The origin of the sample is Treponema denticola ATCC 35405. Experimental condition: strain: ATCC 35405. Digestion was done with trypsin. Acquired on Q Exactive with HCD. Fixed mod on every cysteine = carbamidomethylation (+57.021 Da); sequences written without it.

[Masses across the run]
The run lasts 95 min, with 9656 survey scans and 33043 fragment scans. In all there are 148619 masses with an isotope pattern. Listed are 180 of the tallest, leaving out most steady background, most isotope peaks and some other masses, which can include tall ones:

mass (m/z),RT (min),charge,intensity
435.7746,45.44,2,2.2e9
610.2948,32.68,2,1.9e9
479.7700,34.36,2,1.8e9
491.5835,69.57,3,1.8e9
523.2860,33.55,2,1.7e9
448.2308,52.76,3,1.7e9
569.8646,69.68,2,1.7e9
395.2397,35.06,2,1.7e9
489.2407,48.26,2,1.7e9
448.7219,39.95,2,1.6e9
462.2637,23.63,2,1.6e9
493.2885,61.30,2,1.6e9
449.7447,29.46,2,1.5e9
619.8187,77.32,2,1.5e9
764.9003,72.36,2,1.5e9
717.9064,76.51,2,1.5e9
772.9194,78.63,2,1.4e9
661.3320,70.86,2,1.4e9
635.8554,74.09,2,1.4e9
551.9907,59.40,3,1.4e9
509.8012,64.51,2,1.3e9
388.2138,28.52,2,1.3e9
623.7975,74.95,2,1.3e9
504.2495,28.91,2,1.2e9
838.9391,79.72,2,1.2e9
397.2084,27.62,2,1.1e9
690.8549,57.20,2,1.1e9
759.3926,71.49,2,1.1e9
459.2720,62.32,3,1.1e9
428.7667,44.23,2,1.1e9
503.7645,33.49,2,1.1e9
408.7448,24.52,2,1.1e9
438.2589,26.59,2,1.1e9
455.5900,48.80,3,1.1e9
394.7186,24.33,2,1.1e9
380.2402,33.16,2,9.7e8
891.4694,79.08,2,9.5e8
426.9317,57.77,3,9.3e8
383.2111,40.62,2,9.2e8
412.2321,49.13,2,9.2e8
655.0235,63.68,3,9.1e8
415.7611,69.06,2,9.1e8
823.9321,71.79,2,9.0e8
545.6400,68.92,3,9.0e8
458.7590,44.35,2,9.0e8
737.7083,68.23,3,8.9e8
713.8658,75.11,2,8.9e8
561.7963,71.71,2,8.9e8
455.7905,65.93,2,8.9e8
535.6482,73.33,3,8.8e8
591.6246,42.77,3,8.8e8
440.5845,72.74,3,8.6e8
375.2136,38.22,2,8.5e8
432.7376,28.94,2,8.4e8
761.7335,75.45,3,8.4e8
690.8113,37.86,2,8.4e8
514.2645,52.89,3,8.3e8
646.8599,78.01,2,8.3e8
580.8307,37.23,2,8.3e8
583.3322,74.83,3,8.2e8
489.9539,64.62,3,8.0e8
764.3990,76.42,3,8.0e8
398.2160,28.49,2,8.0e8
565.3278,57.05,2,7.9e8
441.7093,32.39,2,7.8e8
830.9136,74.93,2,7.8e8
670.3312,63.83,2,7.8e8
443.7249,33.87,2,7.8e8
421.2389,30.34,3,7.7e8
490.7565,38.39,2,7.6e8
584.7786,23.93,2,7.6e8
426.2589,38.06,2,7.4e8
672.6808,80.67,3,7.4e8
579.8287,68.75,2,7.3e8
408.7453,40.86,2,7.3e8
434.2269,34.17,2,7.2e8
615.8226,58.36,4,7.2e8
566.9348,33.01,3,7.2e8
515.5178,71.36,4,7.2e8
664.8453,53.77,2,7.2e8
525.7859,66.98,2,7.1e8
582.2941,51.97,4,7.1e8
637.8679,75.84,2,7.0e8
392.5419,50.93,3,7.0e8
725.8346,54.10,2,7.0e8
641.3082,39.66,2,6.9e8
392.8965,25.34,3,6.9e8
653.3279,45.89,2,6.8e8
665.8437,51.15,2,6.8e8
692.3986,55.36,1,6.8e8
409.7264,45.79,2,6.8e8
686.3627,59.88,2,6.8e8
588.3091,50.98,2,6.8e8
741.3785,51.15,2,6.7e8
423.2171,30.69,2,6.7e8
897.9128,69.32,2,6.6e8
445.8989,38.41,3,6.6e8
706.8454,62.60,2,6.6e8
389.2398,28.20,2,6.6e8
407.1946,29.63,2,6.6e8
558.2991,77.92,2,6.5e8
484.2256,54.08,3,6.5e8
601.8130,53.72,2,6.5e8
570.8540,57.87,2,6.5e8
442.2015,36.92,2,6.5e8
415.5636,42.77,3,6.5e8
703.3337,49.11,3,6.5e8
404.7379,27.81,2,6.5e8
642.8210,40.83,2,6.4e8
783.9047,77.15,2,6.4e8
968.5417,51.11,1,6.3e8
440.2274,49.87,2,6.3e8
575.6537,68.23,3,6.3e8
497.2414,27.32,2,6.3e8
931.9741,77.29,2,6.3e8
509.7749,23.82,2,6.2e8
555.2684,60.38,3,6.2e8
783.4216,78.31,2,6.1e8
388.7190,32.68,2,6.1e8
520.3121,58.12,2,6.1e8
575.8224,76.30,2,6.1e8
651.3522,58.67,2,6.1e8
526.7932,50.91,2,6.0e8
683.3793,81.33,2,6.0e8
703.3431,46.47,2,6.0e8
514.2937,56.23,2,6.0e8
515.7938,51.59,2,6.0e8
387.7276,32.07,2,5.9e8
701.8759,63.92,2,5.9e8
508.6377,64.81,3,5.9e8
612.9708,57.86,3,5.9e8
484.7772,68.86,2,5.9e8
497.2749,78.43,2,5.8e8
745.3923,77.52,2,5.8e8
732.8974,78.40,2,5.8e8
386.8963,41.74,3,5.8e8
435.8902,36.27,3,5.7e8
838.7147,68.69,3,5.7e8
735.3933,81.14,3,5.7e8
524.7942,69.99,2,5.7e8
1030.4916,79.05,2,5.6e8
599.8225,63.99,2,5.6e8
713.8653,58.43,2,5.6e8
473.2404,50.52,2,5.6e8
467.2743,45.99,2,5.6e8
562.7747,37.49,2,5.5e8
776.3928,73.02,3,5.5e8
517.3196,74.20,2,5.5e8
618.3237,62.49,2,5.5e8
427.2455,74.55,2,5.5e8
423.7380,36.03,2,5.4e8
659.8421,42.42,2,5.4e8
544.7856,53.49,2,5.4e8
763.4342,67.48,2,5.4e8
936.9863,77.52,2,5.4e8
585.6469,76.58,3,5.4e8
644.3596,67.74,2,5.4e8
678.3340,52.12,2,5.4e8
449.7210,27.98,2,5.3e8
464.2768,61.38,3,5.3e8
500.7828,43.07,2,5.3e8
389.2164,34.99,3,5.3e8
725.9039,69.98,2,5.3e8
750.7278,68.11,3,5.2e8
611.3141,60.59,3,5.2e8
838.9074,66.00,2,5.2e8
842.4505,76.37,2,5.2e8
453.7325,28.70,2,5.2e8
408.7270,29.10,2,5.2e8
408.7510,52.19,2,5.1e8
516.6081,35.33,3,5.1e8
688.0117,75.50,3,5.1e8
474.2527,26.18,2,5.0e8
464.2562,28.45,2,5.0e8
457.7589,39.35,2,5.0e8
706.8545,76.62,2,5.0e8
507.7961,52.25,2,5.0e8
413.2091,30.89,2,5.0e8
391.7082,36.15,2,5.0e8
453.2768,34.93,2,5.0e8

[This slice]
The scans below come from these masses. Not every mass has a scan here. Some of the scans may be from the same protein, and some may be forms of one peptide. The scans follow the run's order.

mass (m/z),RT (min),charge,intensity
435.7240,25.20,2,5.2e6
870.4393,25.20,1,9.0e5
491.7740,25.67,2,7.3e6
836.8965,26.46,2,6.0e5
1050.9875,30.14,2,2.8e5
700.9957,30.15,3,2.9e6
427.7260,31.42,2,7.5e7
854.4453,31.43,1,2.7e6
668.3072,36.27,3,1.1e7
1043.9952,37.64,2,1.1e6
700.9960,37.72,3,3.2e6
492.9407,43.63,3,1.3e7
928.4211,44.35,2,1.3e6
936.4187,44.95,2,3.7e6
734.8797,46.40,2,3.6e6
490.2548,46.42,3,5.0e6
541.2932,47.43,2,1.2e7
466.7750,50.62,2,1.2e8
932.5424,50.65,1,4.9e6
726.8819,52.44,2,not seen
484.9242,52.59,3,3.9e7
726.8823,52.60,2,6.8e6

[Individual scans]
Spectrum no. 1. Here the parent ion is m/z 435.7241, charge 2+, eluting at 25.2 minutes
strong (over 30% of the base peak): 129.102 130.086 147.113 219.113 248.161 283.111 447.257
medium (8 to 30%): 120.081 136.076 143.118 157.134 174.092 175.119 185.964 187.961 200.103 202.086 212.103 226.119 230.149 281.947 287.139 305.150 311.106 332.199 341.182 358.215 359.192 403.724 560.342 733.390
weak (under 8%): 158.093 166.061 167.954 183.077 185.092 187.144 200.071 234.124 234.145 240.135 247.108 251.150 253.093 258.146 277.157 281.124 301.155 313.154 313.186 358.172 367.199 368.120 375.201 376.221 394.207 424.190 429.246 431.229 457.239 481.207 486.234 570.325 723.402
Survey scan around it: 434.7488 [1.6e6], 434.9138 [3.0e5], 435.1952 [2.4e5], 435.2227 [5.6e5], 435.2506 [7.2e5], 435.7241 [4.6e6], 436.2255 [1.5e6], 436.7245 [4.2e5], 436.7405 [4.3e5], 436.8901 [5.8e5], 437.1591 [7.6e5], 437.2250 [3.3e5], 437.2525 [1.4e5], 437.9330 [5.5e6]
What each peak is:
  147.113 y1 +K
  248.161 y2 +T
  376.221 y3 +Q
  447.257 y4 +A
  560.342 y5 +L
  723.402 y6 +Y
  311.106 b2 +M(ox)Y
  424.190 b3 +L
  129.102 y1-18
  130.086 y1-17
  230.149 y2-18
  359.192 y3-17
  429.246 y4-18
  247.108 b2-64
  431.229 b4-64
  283.111 a2
  403.724 precursor-64^2+
  200.103 int(AQ)
  277.157 int(YL)
  313.186 int(LAQ)
  136.076 imm. Y
Peptide call: M(ox)YLAQTK
Match confidence: very strong

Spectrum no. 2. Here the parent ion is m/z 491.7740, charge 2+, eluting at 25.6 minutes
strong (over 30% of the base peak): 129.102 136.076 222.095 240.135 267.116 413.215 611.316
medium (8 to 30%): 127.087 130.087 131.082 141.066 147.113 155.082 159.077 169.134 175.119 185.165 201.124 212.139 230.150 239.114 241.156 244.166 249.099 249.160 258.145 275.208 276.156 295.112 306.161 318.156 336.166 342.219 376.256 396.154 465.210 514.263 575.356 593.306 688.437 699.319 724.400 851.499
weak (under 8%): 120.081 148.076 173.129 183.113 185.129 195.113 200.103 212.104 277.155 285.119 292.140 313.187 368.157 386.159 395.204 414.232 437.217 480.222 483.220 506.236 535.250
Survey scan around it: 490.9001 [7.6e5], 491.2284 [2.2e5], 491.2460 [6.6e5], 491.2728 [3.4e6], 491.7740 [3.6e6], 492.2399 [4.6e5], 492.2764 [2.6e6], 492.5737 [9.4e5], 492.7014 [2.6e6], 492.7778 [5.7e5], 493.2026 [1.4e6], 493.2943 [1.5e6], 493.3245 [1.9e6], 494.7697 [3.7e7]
What each peak is:
  147.113 y1 +K
  275.208 y2 +K
  376.256 y3 +T
  575.356 y5 +AQ
  688.437 y6 +L
  851.499 y7 +Y
  295.112 b2 +MY
  129.102 y1-18
  130.087 y1-17
  267.116 a2
  313.187 int(LAQ)
  414.232 int(LAQT)
  136.076 imm. Y
Peptide call: MYLAQTKK
Match confidence: strong
Apparently also in the isolation window: GTVLPTHEK [z=2] - b2 159.077, b3 258.145, y2 276.156, y3 413.215, y4 514.263, y5 611.316, y6 724.400

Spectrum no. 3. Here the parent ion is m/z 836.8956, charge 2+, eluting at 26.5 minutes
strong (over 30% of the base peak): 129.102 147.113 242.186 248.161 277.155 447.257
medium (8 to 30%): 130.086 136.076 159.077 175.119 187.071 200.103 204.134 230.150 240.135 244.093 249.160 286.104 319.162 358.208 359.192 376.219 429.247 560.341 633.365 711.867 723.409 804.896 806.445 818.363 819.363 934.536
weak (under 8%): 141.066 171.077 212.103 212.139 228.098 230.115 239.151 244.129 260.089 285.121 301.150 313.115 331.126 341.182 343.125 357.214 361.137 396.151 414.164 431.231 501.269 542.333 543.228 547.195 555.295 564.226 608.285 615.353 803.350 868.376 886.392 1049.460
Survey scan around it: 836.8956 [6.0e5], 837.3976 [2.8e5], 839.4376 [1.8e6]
Relative to scan 1, the neutral mass is about 802.34 Da heavier. Recurring here: that scan's y1, y2, y3, y4, y5 and y6.
What each peak is:
  147.113 y1 +K
  248.161 y2 +T
  376.219 y3 +Q
  447.257 y4 +A
  560.341 y5 +L
  723.409 y6 +Y
  187.071 b2 +AD
  244.093 b3 +G
  331.126 b4 +S
  547.195 b6 +TD
  803.350 b8 +QK
  129.102 y1-18
  130.086 y1-17
  230.150 y2-18
  358.208 y3-18
  359.192 y3-17
  429.247 y4-18
  542.333 y5-18
  806.445 y7-64
  934.536 y8-64
  313.115 b4-18
  414.164 b5-18
  886.392 b9-64
  1049.460 b10-64
  159.077 a2
  804.896 precursor-64^2+
  200.103 int(AQ)
  212.103 int(QT-18)
  230.115 int(QT)
  249.160 int(YL-28)
  260.089 int(DGS)
  277.155 int(YL)
  301.150 int(AQT)
  361.137 int(DGST)
  136.076 imm. Y
Peptide call: ADGSTDQKM(ox)YLAQTK
Match confidence: very strong

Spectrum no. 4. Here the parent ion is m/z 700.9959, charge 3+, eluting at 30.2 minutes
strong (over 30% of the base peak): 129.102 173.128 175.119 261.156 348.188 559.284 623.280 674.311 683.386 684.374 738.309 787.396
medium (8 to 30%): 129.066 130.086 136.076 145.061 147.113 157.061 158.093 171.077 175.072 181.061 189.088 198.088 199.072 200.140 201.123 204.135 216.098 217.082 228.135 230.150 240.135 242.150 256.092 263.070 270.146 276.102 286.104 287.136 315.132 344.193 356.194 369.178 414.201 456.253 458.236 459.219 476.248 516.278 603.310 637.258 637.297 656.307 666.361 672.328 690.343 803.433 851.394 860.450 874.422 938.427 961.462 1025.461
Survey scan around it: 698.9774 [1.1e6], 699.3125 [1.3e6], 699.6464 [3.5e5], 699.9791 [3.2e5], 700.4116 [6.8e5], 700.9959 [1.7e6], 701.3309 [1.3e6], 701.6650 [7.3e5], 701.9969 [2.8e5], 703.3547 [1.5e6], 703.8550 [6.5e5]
What each peak is:
  147.113 y1 +K
  204.135 y2 +G
  261.156 y3 +G
  348.188 y4 +S
  476.248 y5 +Q
  623.280 y6 +M(ox)
  738.309 y7 +D
  851.394 y8 +L
  938.427 y9 +S
  1025.461 y10 +S
  230.150 b2 +TK
  344.193 b3 +N
  516.278 b5 +TA
  603.310 b6 +S
  690.343 b7 +S
  803.433 b8 +L
  860.450 b9 +G
  129.102 y1-18
  130.086 y1-17
  458.236 y5-18
  459.219 y5-17
  559.284 y6-64
  674.311 y7-64
  787.396 y8-64
  874.422 y9-64
  961.462 y10-64
  672.328 b7-18
  287.136 int(NTA)
Peptide call: TKNTASSLGSESSLDM(ox)QSGGK
Match confidence: very strong

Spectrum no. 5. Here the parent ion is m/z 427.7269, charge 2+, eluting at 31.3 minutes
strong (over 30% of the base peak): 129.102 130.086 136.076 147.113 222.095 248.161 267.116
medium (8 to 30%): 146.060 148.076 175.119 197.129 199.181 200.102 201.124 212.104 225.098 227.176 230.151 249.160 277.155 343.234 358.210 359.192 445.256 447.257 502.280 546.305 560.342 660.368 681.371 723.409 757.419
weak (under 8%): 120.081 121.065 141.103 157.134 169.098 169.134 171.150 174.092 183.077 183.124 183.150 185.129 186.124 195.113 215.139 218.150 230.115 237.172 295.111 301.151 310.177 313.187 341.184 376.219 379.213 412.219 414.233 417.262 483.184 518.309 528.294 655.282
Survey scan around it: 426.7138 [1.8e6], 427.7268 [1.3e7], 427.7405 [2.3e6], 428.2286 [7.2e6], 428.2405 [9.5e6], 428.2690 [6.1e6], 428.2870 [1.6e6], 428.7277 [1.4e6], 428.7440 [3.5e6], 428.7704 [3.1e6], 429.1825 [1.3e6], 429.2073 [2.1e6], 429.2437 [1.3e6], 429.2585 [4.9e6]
Relative to scan 1, the neutral mass is about 15.99 Da lighter. Recurring here: that scan's y1, y2, y3, y4, y5 and y6. Shifted by that mass: scan 1's b2 to 295.111.
What each peak is:
  147.113 y1 +K
  248.161 y2 +T
  376.219 y3 +Q
  447.257 y4 +A
  560.342 y5 +L
  723.409 y6 +Y
  295.111 b2 +MY
  129.102 y1-18
  130.086 y1-17
  230.151 y2-18
  358.210 y3-18
  359.192 y3-17
  267.116 a2
  157.134 int(LA-28)
  185.129 int(LA)
  200.102 int(AQ)
  212.104 int(QT-18)
  230.115 int(QT)
  249.160 int(YL-28)
  277.155 int(YL)
  301.151 int(AQT)
  313.187 int(LAQ)
  414.233 int(LAQT)
  136.076 imm. Y
Peptide call: MYLAQTK
Match confidence: very strong

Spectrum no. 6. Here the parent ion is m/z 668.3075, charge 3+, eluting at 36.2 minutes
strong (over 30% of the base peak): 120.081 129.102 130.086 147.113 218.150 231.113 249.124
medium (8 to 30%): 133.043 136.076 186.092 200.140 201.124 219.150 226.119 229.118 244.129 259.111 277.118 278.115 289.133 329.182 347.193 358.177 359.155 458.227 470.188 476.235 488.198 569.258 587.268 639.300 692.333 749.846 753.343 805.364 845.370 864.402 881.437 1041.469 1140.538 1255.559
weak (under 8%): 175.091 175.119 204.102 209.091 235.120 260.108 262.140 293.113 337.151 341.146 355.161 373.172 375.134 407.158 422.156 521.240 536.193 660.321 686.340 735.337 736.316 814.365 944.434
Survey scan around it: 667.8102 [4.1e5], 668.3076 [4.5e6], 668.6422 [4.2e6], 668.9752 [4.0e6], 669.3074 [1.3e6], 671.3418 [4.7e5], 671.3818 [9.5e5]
What each peak is: nothing assigned
Peptide call: unassigned

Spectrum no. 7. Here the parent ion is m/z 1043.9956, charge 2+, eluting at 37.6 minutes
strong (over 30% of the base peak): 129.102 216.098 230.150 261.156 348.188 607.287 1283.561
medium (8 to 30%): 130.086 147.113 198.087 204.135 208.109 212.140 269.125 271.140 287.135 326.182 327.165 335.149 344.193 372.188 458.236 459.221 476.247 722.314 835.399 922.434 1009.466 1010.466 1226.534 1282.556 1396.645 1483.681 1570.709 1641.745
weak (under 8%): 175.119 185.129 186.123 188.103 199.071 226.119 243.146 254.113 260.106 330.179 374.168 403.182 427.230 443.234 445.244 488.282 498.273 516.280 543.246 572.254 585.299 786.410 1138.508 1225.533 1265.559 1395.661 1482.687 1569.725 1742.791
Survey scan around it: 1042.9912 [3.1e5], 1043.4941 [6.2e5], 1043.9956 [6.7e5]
What each peak is:
  147.113 y1 +K
  204.135 y2 +G
  261.156 y3 +G
  348.188 y4 +S
  476.247 y5 +Q
  607.287 y6 +M
  722.314 y7 +D
  835.399 y8 +L
  922.434 y9 +S
  1009.466 y10 +S
  1138.508 y11 +E
  1225.533 y12 +S
  1282.556 y13 +G
  1482.687 y15 +SL
  1569.725 y16 +S
  230.150 b2 +TK
  344.193 b3 +N
  445.244 b4 +T
  516.280 b5 +A
  129.102 y1-18
  130.086 y1-17
  186.123 y2-18
  243.146 y3-18
  330.179 y4-18
  458.236 y5-18
  459.221 y5-17
  212.140 b2-18
  326.182 b3-18
  327.165 b3-17
  427.230 b4-18
  498.273 b5-18
  585.299 b6-18
  786.410 b8-17
  488.282 a5
  188.103 int(NT-28)
  198.087 int(NT-18)
  216.098 int(NT)
  260.106 int(MQ)
  269.125 int(NTA-18)
  287.135 int(NTA)
  374.168 int(NTAS)
  403.182 int(SSLD)
  1010.466 y10 M+1
  1226.534 y12 M+1
  1283.561 y13 M+1
  1483.681 y15 M+1
Peptide call: TKNTASSLGSESSLDMQSGGK at M+2
Match confidence: very strong

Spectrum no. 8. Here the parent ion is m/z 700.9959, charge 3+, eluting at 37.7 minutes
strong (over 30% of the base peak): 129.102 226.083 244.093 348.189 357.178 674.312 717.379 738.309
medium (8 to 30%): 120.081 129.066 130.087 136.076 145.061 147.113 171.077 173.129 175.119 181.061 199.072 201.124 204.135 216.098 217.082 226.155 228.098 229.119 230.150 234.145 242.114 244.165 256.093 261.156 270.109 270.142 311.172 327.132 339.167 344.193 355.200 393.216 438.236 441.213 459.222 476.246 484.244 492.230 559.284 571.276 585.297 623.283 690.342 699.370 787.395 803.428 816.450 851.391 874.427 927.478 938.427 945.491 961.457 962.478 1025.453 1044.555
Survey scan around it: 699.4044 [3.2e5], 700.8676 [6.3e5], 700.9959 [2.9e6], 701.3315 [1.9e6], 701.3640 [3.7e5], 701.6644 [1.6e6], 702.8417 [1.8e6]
Same precursor as scan 4, but 7 min later. Recurring here: that scan's y3, y4, y5, y6, y7, y8, y9 and y10.
What each peak is:
  147.113 y1 +K
  204.135 y2 +G
  261.156 y3 +G
  348.189 y4 +S
  476.246 y5 +Q
  623.283 y6 +M(ox)
  738.309 y7 +D
  851.391 y8 +L
  938.427 y9 +S
  1025.453 y10 +S
  230.150 b2 +TK
  344.193 b3 +N
  690.342 b7
  803.428 b8 +L
  129.102 y1-18
  130.087 y1-17
  459.222 y5-17
  559.284 y6-64
  674.312 y7-64
  787.395 y8-64
  874.427 y9-64
  961.457 y10-64
  585.297 b6-18
Peptide call: TKNTASSLGSESSLDM(ox)QSGGK
Match confidence: very strong
Apparently also in the isolation window: ENLVEVPKEESK [z=2] - y2 234.145, b2 244.093, b3 357.178, y4 492.230, y6 717.379, y7 816.450, y8 945.491, y9 1044.555

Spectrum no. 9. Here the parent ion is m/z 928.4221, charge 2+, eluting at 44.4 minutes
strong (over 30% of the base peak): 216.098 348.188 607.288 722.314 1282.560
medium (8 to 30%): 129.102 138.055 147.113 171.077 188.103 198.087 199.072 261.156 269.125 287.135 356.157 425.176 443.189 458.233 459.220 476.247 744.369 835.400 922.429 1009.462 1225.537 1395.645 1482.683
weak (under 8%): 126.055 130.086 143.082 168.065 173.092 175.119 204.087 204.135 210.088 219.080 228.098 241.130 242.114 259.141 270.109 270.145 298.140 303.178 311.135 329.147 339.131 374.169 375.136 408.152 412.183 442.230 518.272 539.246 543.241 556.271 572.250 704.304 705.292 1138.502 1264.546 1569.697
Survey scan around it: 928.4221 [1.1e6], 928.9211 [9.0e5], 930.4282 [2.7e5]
Against scan 4, the neutral mass is about 245.14 Da lighter. Recurring here: scan 4's y1, y2, y3, y4 and y5.
What each peak is:
  147.113 y1 +K
  204.135 y2 +G
  261.156 y3 +G
  348.188 y4 +S
  476.247 y5 +Q
  607.288 y6 +M
  722.314 y7 +D
  835.400 y8 +L
  922.429 y9 +S
  1009.462 y10 +S
  1138.502 y11 +E
  1225.537 y12 +S
  1282.560 y13 +G
  1395.645 y14 +L
  1482.683 y15 +S
  1569.697 y16 +S
  216.098 b2 +NT
  287.135 b3 +A
  374.169 b4 +S
  129.102 y1-18
  130.086 y1-17
  458.233 y5-18
  459.220 y5-17
  704.304 y7-18
  705.292 y7-17
  1264.546 y13-18
  198.087 b2-18
  199.072 b2-17
  269.125 b3-18
  270.109 b3-17
  356.157 b4-18
  443.189 b5-18
  556.271 b6-18
  188.103 a2
  259.141 a3
  173.092 int(TA)
  375.136 int(DMQ)
Peptide call: NTASSLGSESSLDMQSGGK
Match confidence: very strong

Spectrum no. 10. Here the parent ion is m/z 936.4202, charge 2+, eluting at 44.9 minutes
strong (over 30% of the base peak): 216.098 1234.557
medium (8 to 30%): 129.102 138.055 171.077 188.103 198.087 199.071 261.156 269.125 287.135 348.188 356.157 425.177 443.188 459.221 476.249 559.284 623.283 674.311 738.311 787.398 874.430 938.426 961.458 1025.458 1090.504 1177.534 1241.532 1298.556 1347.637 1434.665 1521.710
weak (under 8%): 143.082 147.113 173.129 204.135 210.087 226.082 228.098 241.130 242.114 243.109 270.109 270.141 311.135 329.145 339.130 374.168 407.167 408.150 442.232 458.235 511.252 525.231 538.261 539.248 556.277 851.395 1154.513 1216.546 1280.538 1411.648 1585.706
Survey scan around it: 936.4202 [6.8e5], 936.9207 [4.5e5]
Against scan 9, this peptide measures about 16.00 Da heavier. Shared peaks include scan 9's b2, b3, b4, y1, y2, y3, y4 and y5. Shifted by that mass: that scan's y6 to 623.283, y7 to 738.311, y8 to 851.395, y9 to 938.426, y10 to 1025.458.
What each peak is:
  147.113 y1 +K
  204.135 y2 +G
  261.156 y3 +G
  348.188 y4 +S
  476.249 y5 +Q
  623.283 y6 +M(ox)
  738.311 y7 +D
  851.395 y8 +L
  938.426 y9 +S
  1025.458 y10 +S
  1241.532 y12 +SE
  1298.556 y13 +G
  1411.648 y14 +L
  1585.706 y16 +SS
  216.098 b2 +NT
  287.135 b3 +A
  374.168 b4 +S
  129.102 y1-18
  458.235 y5-18
  459.221 y5-17
  559.284 y6-64
  674.311 y7-64
  787.398 y8-64
  874.430 y9-64
  961.458 y10-64
  1090.504 y11-64
  1177.534 y12-64
  1234.557 y13-64
  1280.538 y13-18
  1347.637 y14-64
  1434.665 y15-64
  1521.710 y16-64
  198.087 b2-18
  199.071 b2-17
  269.125 b3-18
  270.109 b3-17
  356.157 b4-18
  443.188 b5-18
  556.277 b6-18
  188.103 a2
Peptide call: NTASSLGSESSLDM(ox)QSGGK
Match confidence: very strong

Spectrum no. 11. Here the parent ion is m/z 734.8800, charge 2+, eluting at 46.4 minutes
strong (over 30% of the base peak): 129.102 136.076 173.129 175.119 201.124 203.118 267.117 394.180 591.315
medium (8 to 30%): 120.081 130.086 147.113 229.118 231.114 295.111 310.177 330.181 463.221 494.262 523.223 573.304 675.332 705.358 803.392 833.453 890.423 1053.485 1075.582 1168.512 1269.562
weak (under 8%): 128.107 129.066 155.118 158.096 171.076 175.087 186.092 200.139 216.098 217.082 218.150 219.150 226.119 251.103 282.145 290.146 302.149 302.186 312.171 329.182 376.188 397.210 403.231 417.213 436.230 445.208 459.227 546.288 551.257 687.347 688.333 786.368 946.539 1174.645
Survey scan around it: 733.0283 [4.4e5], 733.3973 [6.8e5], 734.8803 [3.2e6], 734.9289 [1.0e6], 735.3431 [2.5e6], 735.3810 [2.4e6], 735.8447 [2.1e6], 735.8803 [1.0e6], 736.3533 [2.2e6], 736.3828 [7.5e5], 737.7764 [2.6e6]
What each peak is:
  147.113 y1 +K
  310.177 y2 +Y
  397.210 y3 +S
  494.262 y4 +P
  591.315 y5 +P
  705.358 y6 +N
  833.453 y7 +K
  946.539 y8 +I
  1075.582 y9 +E
  1174.645 y10 +V
  295.111 b2 +M(ox)F
  394.180 b3 +V
  523.223 b4 +E
  129.102 y1-18
  130.086 y1-17
  573.304 y5-18
  687.347 y6-18
  688.333 y6-17
  231.114 b2-64
  330.181 b3-64
  459.227 b4-64
  267.117 a2
  201.124 int(VE-28)
  229.118 int(VE)
  251.103 int(SY)
  282.145 int(PPS)
  376.188 int(FVE)
  445.208 int(PPSY)
  120.081 imm. F
  136.076 imm. Y
Peptide call: M(ox)FVEIKNPPSYK
Match confidence: very strong

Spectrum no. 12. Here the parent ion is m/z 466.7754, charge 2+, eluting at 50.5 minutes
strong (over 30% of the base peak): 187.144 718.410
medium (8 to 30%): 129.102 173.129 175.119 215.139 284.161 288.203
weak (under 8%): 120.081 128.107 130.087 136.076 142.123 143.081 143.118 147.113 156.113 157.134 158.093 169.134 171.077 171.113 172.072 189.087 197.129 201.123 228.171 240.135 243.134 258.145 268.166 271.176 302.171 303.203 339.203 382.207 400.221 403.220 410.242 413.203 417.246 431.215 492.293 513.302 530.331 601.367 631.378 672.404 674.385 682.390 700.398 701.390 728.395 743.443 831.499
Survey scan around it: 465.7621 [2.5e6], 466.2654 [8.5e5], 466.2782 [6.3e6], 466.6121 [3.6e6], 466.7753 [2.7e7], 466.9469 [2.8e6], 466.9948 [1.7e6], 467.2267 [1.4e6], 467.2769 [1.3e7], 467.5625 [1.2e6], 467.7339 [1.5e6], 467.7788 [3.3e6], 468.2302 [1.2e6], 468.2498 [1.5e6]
What each peak is:
  175.119 y1 +R
  288.203 y2 +I
  417.246 y3 +E
  530.331 y4 +L
  631.378 y5 +T
  718.410 y6 +S
  831.499 y7 +L
  215.139 b2 +TL
  302.171 b3 +S
  403.220 b4 +T
  158.093 y1-17
  271.176 y2-17
  400.221 y3-17
  513.302 y4-17
  700.398 y6-18
  701.390 y6-17
  197.129 b2-18
  284.161 b3-18
  187.144 a2
  171.077 int(ST-18)
  189.087 int(ST)
  243.134 int(LE)
  431.215 int(STLE)
Peptide call: TLSTLEIR
Match confidence: very strong
Apparently also in the isolation window: SIEKPVAAALNGVK [z=3] - y1 147.113, b2 201.123, y3 303.203, y6 601.367, y7 672.404, y8 743.443

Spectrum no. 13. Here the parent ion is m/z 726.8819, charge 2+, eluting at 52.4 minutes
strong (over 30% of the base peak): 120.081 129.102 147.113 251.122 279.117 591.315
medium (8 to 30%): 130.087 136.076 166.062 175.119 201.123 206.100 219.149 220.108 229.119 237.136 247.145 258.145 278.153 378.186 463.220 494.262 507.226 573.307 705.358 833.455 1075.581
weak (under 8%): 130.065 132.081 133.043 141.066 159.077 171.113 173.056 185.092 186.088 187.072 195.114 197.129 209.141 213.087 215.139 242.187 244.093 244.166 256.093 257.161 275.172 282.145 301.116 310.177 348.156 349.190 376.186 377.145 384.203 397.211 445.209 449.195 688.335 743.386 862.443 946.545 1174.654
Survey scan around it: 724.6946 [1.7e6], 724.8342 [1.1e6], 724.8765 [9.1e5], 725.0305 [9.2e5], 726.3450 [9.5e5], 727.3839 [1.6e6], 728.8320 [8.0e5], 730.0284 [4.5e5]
Relative to scan 11, this peptide measures about 16.00 Da lighter. Shared peaks include scan 11's y3, y4, y5, y6, y7, y8, y9 and y10. Shifted by that mass: scan 11's b2 to 279.117, b3 to 378.186, b4 to 507.226.
What each peak is:
  147.113 y1 +K
  310.177 y2 +Y
  397.211 y3 +S
  494.262 y4 +P
  591.315 y5 +P
  705.358 y6 +N
  833.455 y7 +K
  946.545 y8 +I
  1075.581 y9 +E
  1174.654 y10 +V
  279.117 b2 +MF
  378.186 b3 +V
  507.226 b4 +E
  862.443 b7 +IKN
  129.102 y1-18
  130.087 y1-17
  573.307 y5-18
  688.335 y6-17
  251.122 a2
  185.092 int(PS)
  195.114 int(PP)
  201.123 int(VE-28)
  219.149 int(FV-28)
  229.119 int(VE)
  242.187 int(IK)
  247.145 int(FV)
  282.145 int(PPS)
  348.156 int(PSY)
  376.186 int(FVE)
  445.209 int(PPSY)
  120.081 imm. F
  136.076 imm. Y
Peptide call: MFVEIKNPPSYK
Match confidence: very strong

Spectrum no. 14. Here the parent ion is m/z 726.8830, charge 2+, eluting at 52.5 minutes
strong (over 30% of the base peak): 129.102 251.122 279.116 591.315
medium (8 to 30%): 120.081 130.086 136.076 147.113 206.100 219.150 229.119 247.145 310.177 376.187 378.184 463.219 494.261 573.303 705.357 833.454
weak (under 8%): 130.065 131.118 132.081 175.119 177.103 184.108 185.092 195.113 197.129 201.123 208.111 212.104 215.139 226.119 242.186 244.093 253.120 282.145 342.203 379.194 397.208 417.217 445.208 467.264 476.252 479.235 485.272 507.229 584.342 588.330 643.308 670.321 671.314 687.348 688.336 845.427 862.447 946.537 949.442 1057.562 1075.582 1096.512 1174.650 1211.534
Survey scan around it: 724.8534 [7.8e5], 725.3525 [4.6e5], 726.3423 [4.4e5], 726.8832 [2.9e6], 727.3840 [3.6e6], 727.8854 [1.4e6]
Same precursor as scan 13 and at about the same time. The peaks in common include scan 13's y3, y4, y5, y6, y7, y8, y9 and y10.
What each peak is:
  147.113 y1 +K
  310.177 y2 +Y
  397.208 y3 +S
  494.261 y4 +P
  591.315 y5 +P
  705.357 y6 +N
  833.454 y7 +K
  946.537 y8 +I
  1075.582 y9 +E
  1174.650 y10 +V
  279.116 b2 +MF
  378.184 b3 +V
  507.229 b4 +E
  862.447 b7 +IKN
  129.102 y1-18
  130.086 y1-17
  379.194 y3-18
  476.252 y4-18
  573.303 y5-18
  687.348 y6-18
  688.336 y6-17
  1057.562 y9-18
  845.427 b7-17
  251.122 a2
  479.235 a4
  184.108 int(NP-28)
  185.092 int(PS)
  195.113 int(PP)
  201.123 int(VE-28)
  212.104 int(NP)
  219.150 int(FV-28)
  229.119 int(VE)
  242.186 int(IK)
  247.145 int(FV)
  282.145 int(PPS)
  342.203 int(VEI)
  376.187 int(FVE)
  445.208 int(PPSY)
  485.272 int(EIKN)
  120.081 imm. F
  136.076 imm. Y
Peptide call: MFVEIKNPPSYK
Match confidence: very strong

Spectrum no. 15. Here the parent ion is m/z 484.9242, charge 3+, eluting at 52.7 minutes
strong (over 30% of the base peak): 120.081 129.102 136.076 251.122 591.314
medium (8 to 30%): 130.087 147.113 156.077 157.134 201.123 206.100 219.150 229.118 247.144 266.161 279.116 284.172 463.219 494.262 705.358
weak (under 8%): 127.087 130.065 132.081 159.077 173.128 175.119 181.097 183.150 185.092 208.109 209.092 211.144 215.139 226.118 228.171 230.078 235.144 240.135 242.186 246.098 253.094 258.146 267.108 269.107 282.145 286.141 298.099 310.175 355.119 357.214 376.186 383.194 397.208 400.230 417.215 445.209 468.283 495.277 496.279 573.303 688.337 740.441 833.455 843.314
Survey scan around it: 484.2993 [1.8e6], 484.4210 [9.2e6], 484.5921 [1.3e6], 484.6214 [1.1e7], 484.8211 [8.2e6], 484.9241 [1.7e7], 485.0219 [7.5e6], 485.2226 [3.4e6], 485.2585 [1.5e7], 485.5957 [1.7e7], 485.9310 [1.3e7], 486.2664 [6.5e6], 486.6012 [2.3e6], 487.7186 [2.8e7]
Same neutral mass as scan 14, in a different charge state and at about the same time. The peaks in common include that scan's b2, y1, y2, y3, y4, y5, y6 and y7.
What each peak is:
  147.113 y1 +K
  310.175 y2 +Y
  397.208 y3 +S
  494.262 y4 +P
  591.314 y5 +P
  705.358 y6 +N
  833.455 y7 +K
  279.116 b2 +MF
  129.102 y1-18
  130.087 y1-17
  573.303 y5-18
  688.337 y6-17
  251.122 a2
  185.092 int(PS)
  201.123 int(VE-28)
  219.150 int(FV-28)
  229.118 int(VE)
  242.186 int(IK)
  247.144 int(FV)
  282.145 int(PPS)
  376.186 int(FVE)
  445.209 int(PPSY)
  120.081 imm. F
  136.076 imm. Y
Peptide call: MFVEIKNPPSYK
Match confidence: very strong

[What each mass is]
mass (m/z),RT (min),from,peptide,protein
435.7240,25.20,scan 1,M(ox)YLAQTK,Uncharacterized protein TP-0789 domain-containing protein (Q73QH5)
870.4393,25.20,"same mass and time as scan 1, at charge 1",M(ox)YLAQTK,Uncharacterized protein TP-0789 domain-containing protein (Q73QH5)
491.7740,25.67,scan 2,MYLAQTKK,Uncharacterized protein TP-0789 domain-containing protein (Q73QH5)
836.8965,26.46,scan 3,ADGSTDQKM(ox)YLAQTK,Uncharacterized protein TP-0789 domain-containing protein (Q73QH5)
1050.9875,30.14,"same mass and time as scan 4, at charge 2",TKNTASSLGSESSLDM(ox)QSGGK,Uncharacterized protein TP-0789 domain-containing protein (Q73QH5)
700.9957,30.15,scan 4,TKNTASSLGSESSLDM(ox)QSGGK,Uncharacterized protein TP-0789 domain-containing protein (Q73QH5)
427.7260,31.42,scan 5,MYLAQTK,Uncharacterized protein TP-0789 domain-containing protein (Q73QH5)
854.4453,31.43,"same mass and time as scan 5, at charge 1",MYLAQTK,Uncharacterized protein TP-0789 domain-containing protein (Q73QH5)
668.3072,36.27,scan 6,unknown,-
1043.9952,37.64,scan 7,TKNTASSLGSESSLDMQSGGK at M+2,Uncharacterized protein TP-0789 domain-containing protein (Q73QH5)
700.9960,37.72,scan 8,TKNTASSLGSESSLDM(ox)QSGGK,Uncharacterized protein TP-0789 domain-containing protein (Q73QH5)
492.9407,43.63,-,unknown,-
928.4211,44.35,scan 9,NTASSLGSESSLDMQSGGK,Uncharacterized protein TP-0789 domain-containing protein (Q73QH5)
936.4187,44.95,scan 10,NTASSLGSESSLDM(ox)QSGGK,Uncharacterized protein TP-0789 domain-containing protein (Q73QH5)
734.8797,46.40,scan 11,M(ox)FVEIKNPPSYK,Uncharacterized protein TP-0789 domain-containing protein (Q73QH5)
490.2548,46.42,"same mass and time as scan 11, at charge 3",M(ox)FVEIKNPPSYK,Uncharacterized protein TP-0789 domain-containing protein (Q73QH5)
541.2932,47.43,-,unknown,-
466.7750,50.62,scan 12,TLSTLEIR,Uncharacterized protein TP-0789 domain-containing protein (Q73QH5)
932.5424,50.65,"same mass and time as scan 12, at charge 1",TLSTLEIR,Uncharacterized protein TP-0789 domain-containing protein (Q73QH5)
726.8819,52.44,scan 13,MFVEIKNPPSYK,Uncharacterized protein TP-0789 domain-containing protein (Q73QH5)
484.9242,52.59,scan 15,MFVEIKNPPSYK,Uncharacterized protein TP-0789 domain-containing protein (Q73QH5)
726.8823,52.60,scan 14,MFVEIKNPPSYK,Uncharacterized protein TP-0789 domain-containing protein (Q73QH5)

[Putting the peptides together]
- Scans 1, 2, 3, 4, 5, 7, 8, 9, 10, 11, 12, 13, 14 and 15: 7 peptides of Uncharacterized protein TP-0789 domain-containing protein (TDE_0468, Q73QH5). These scans cover residues 32-60, 73-84 and 94-109 of its 257 residues.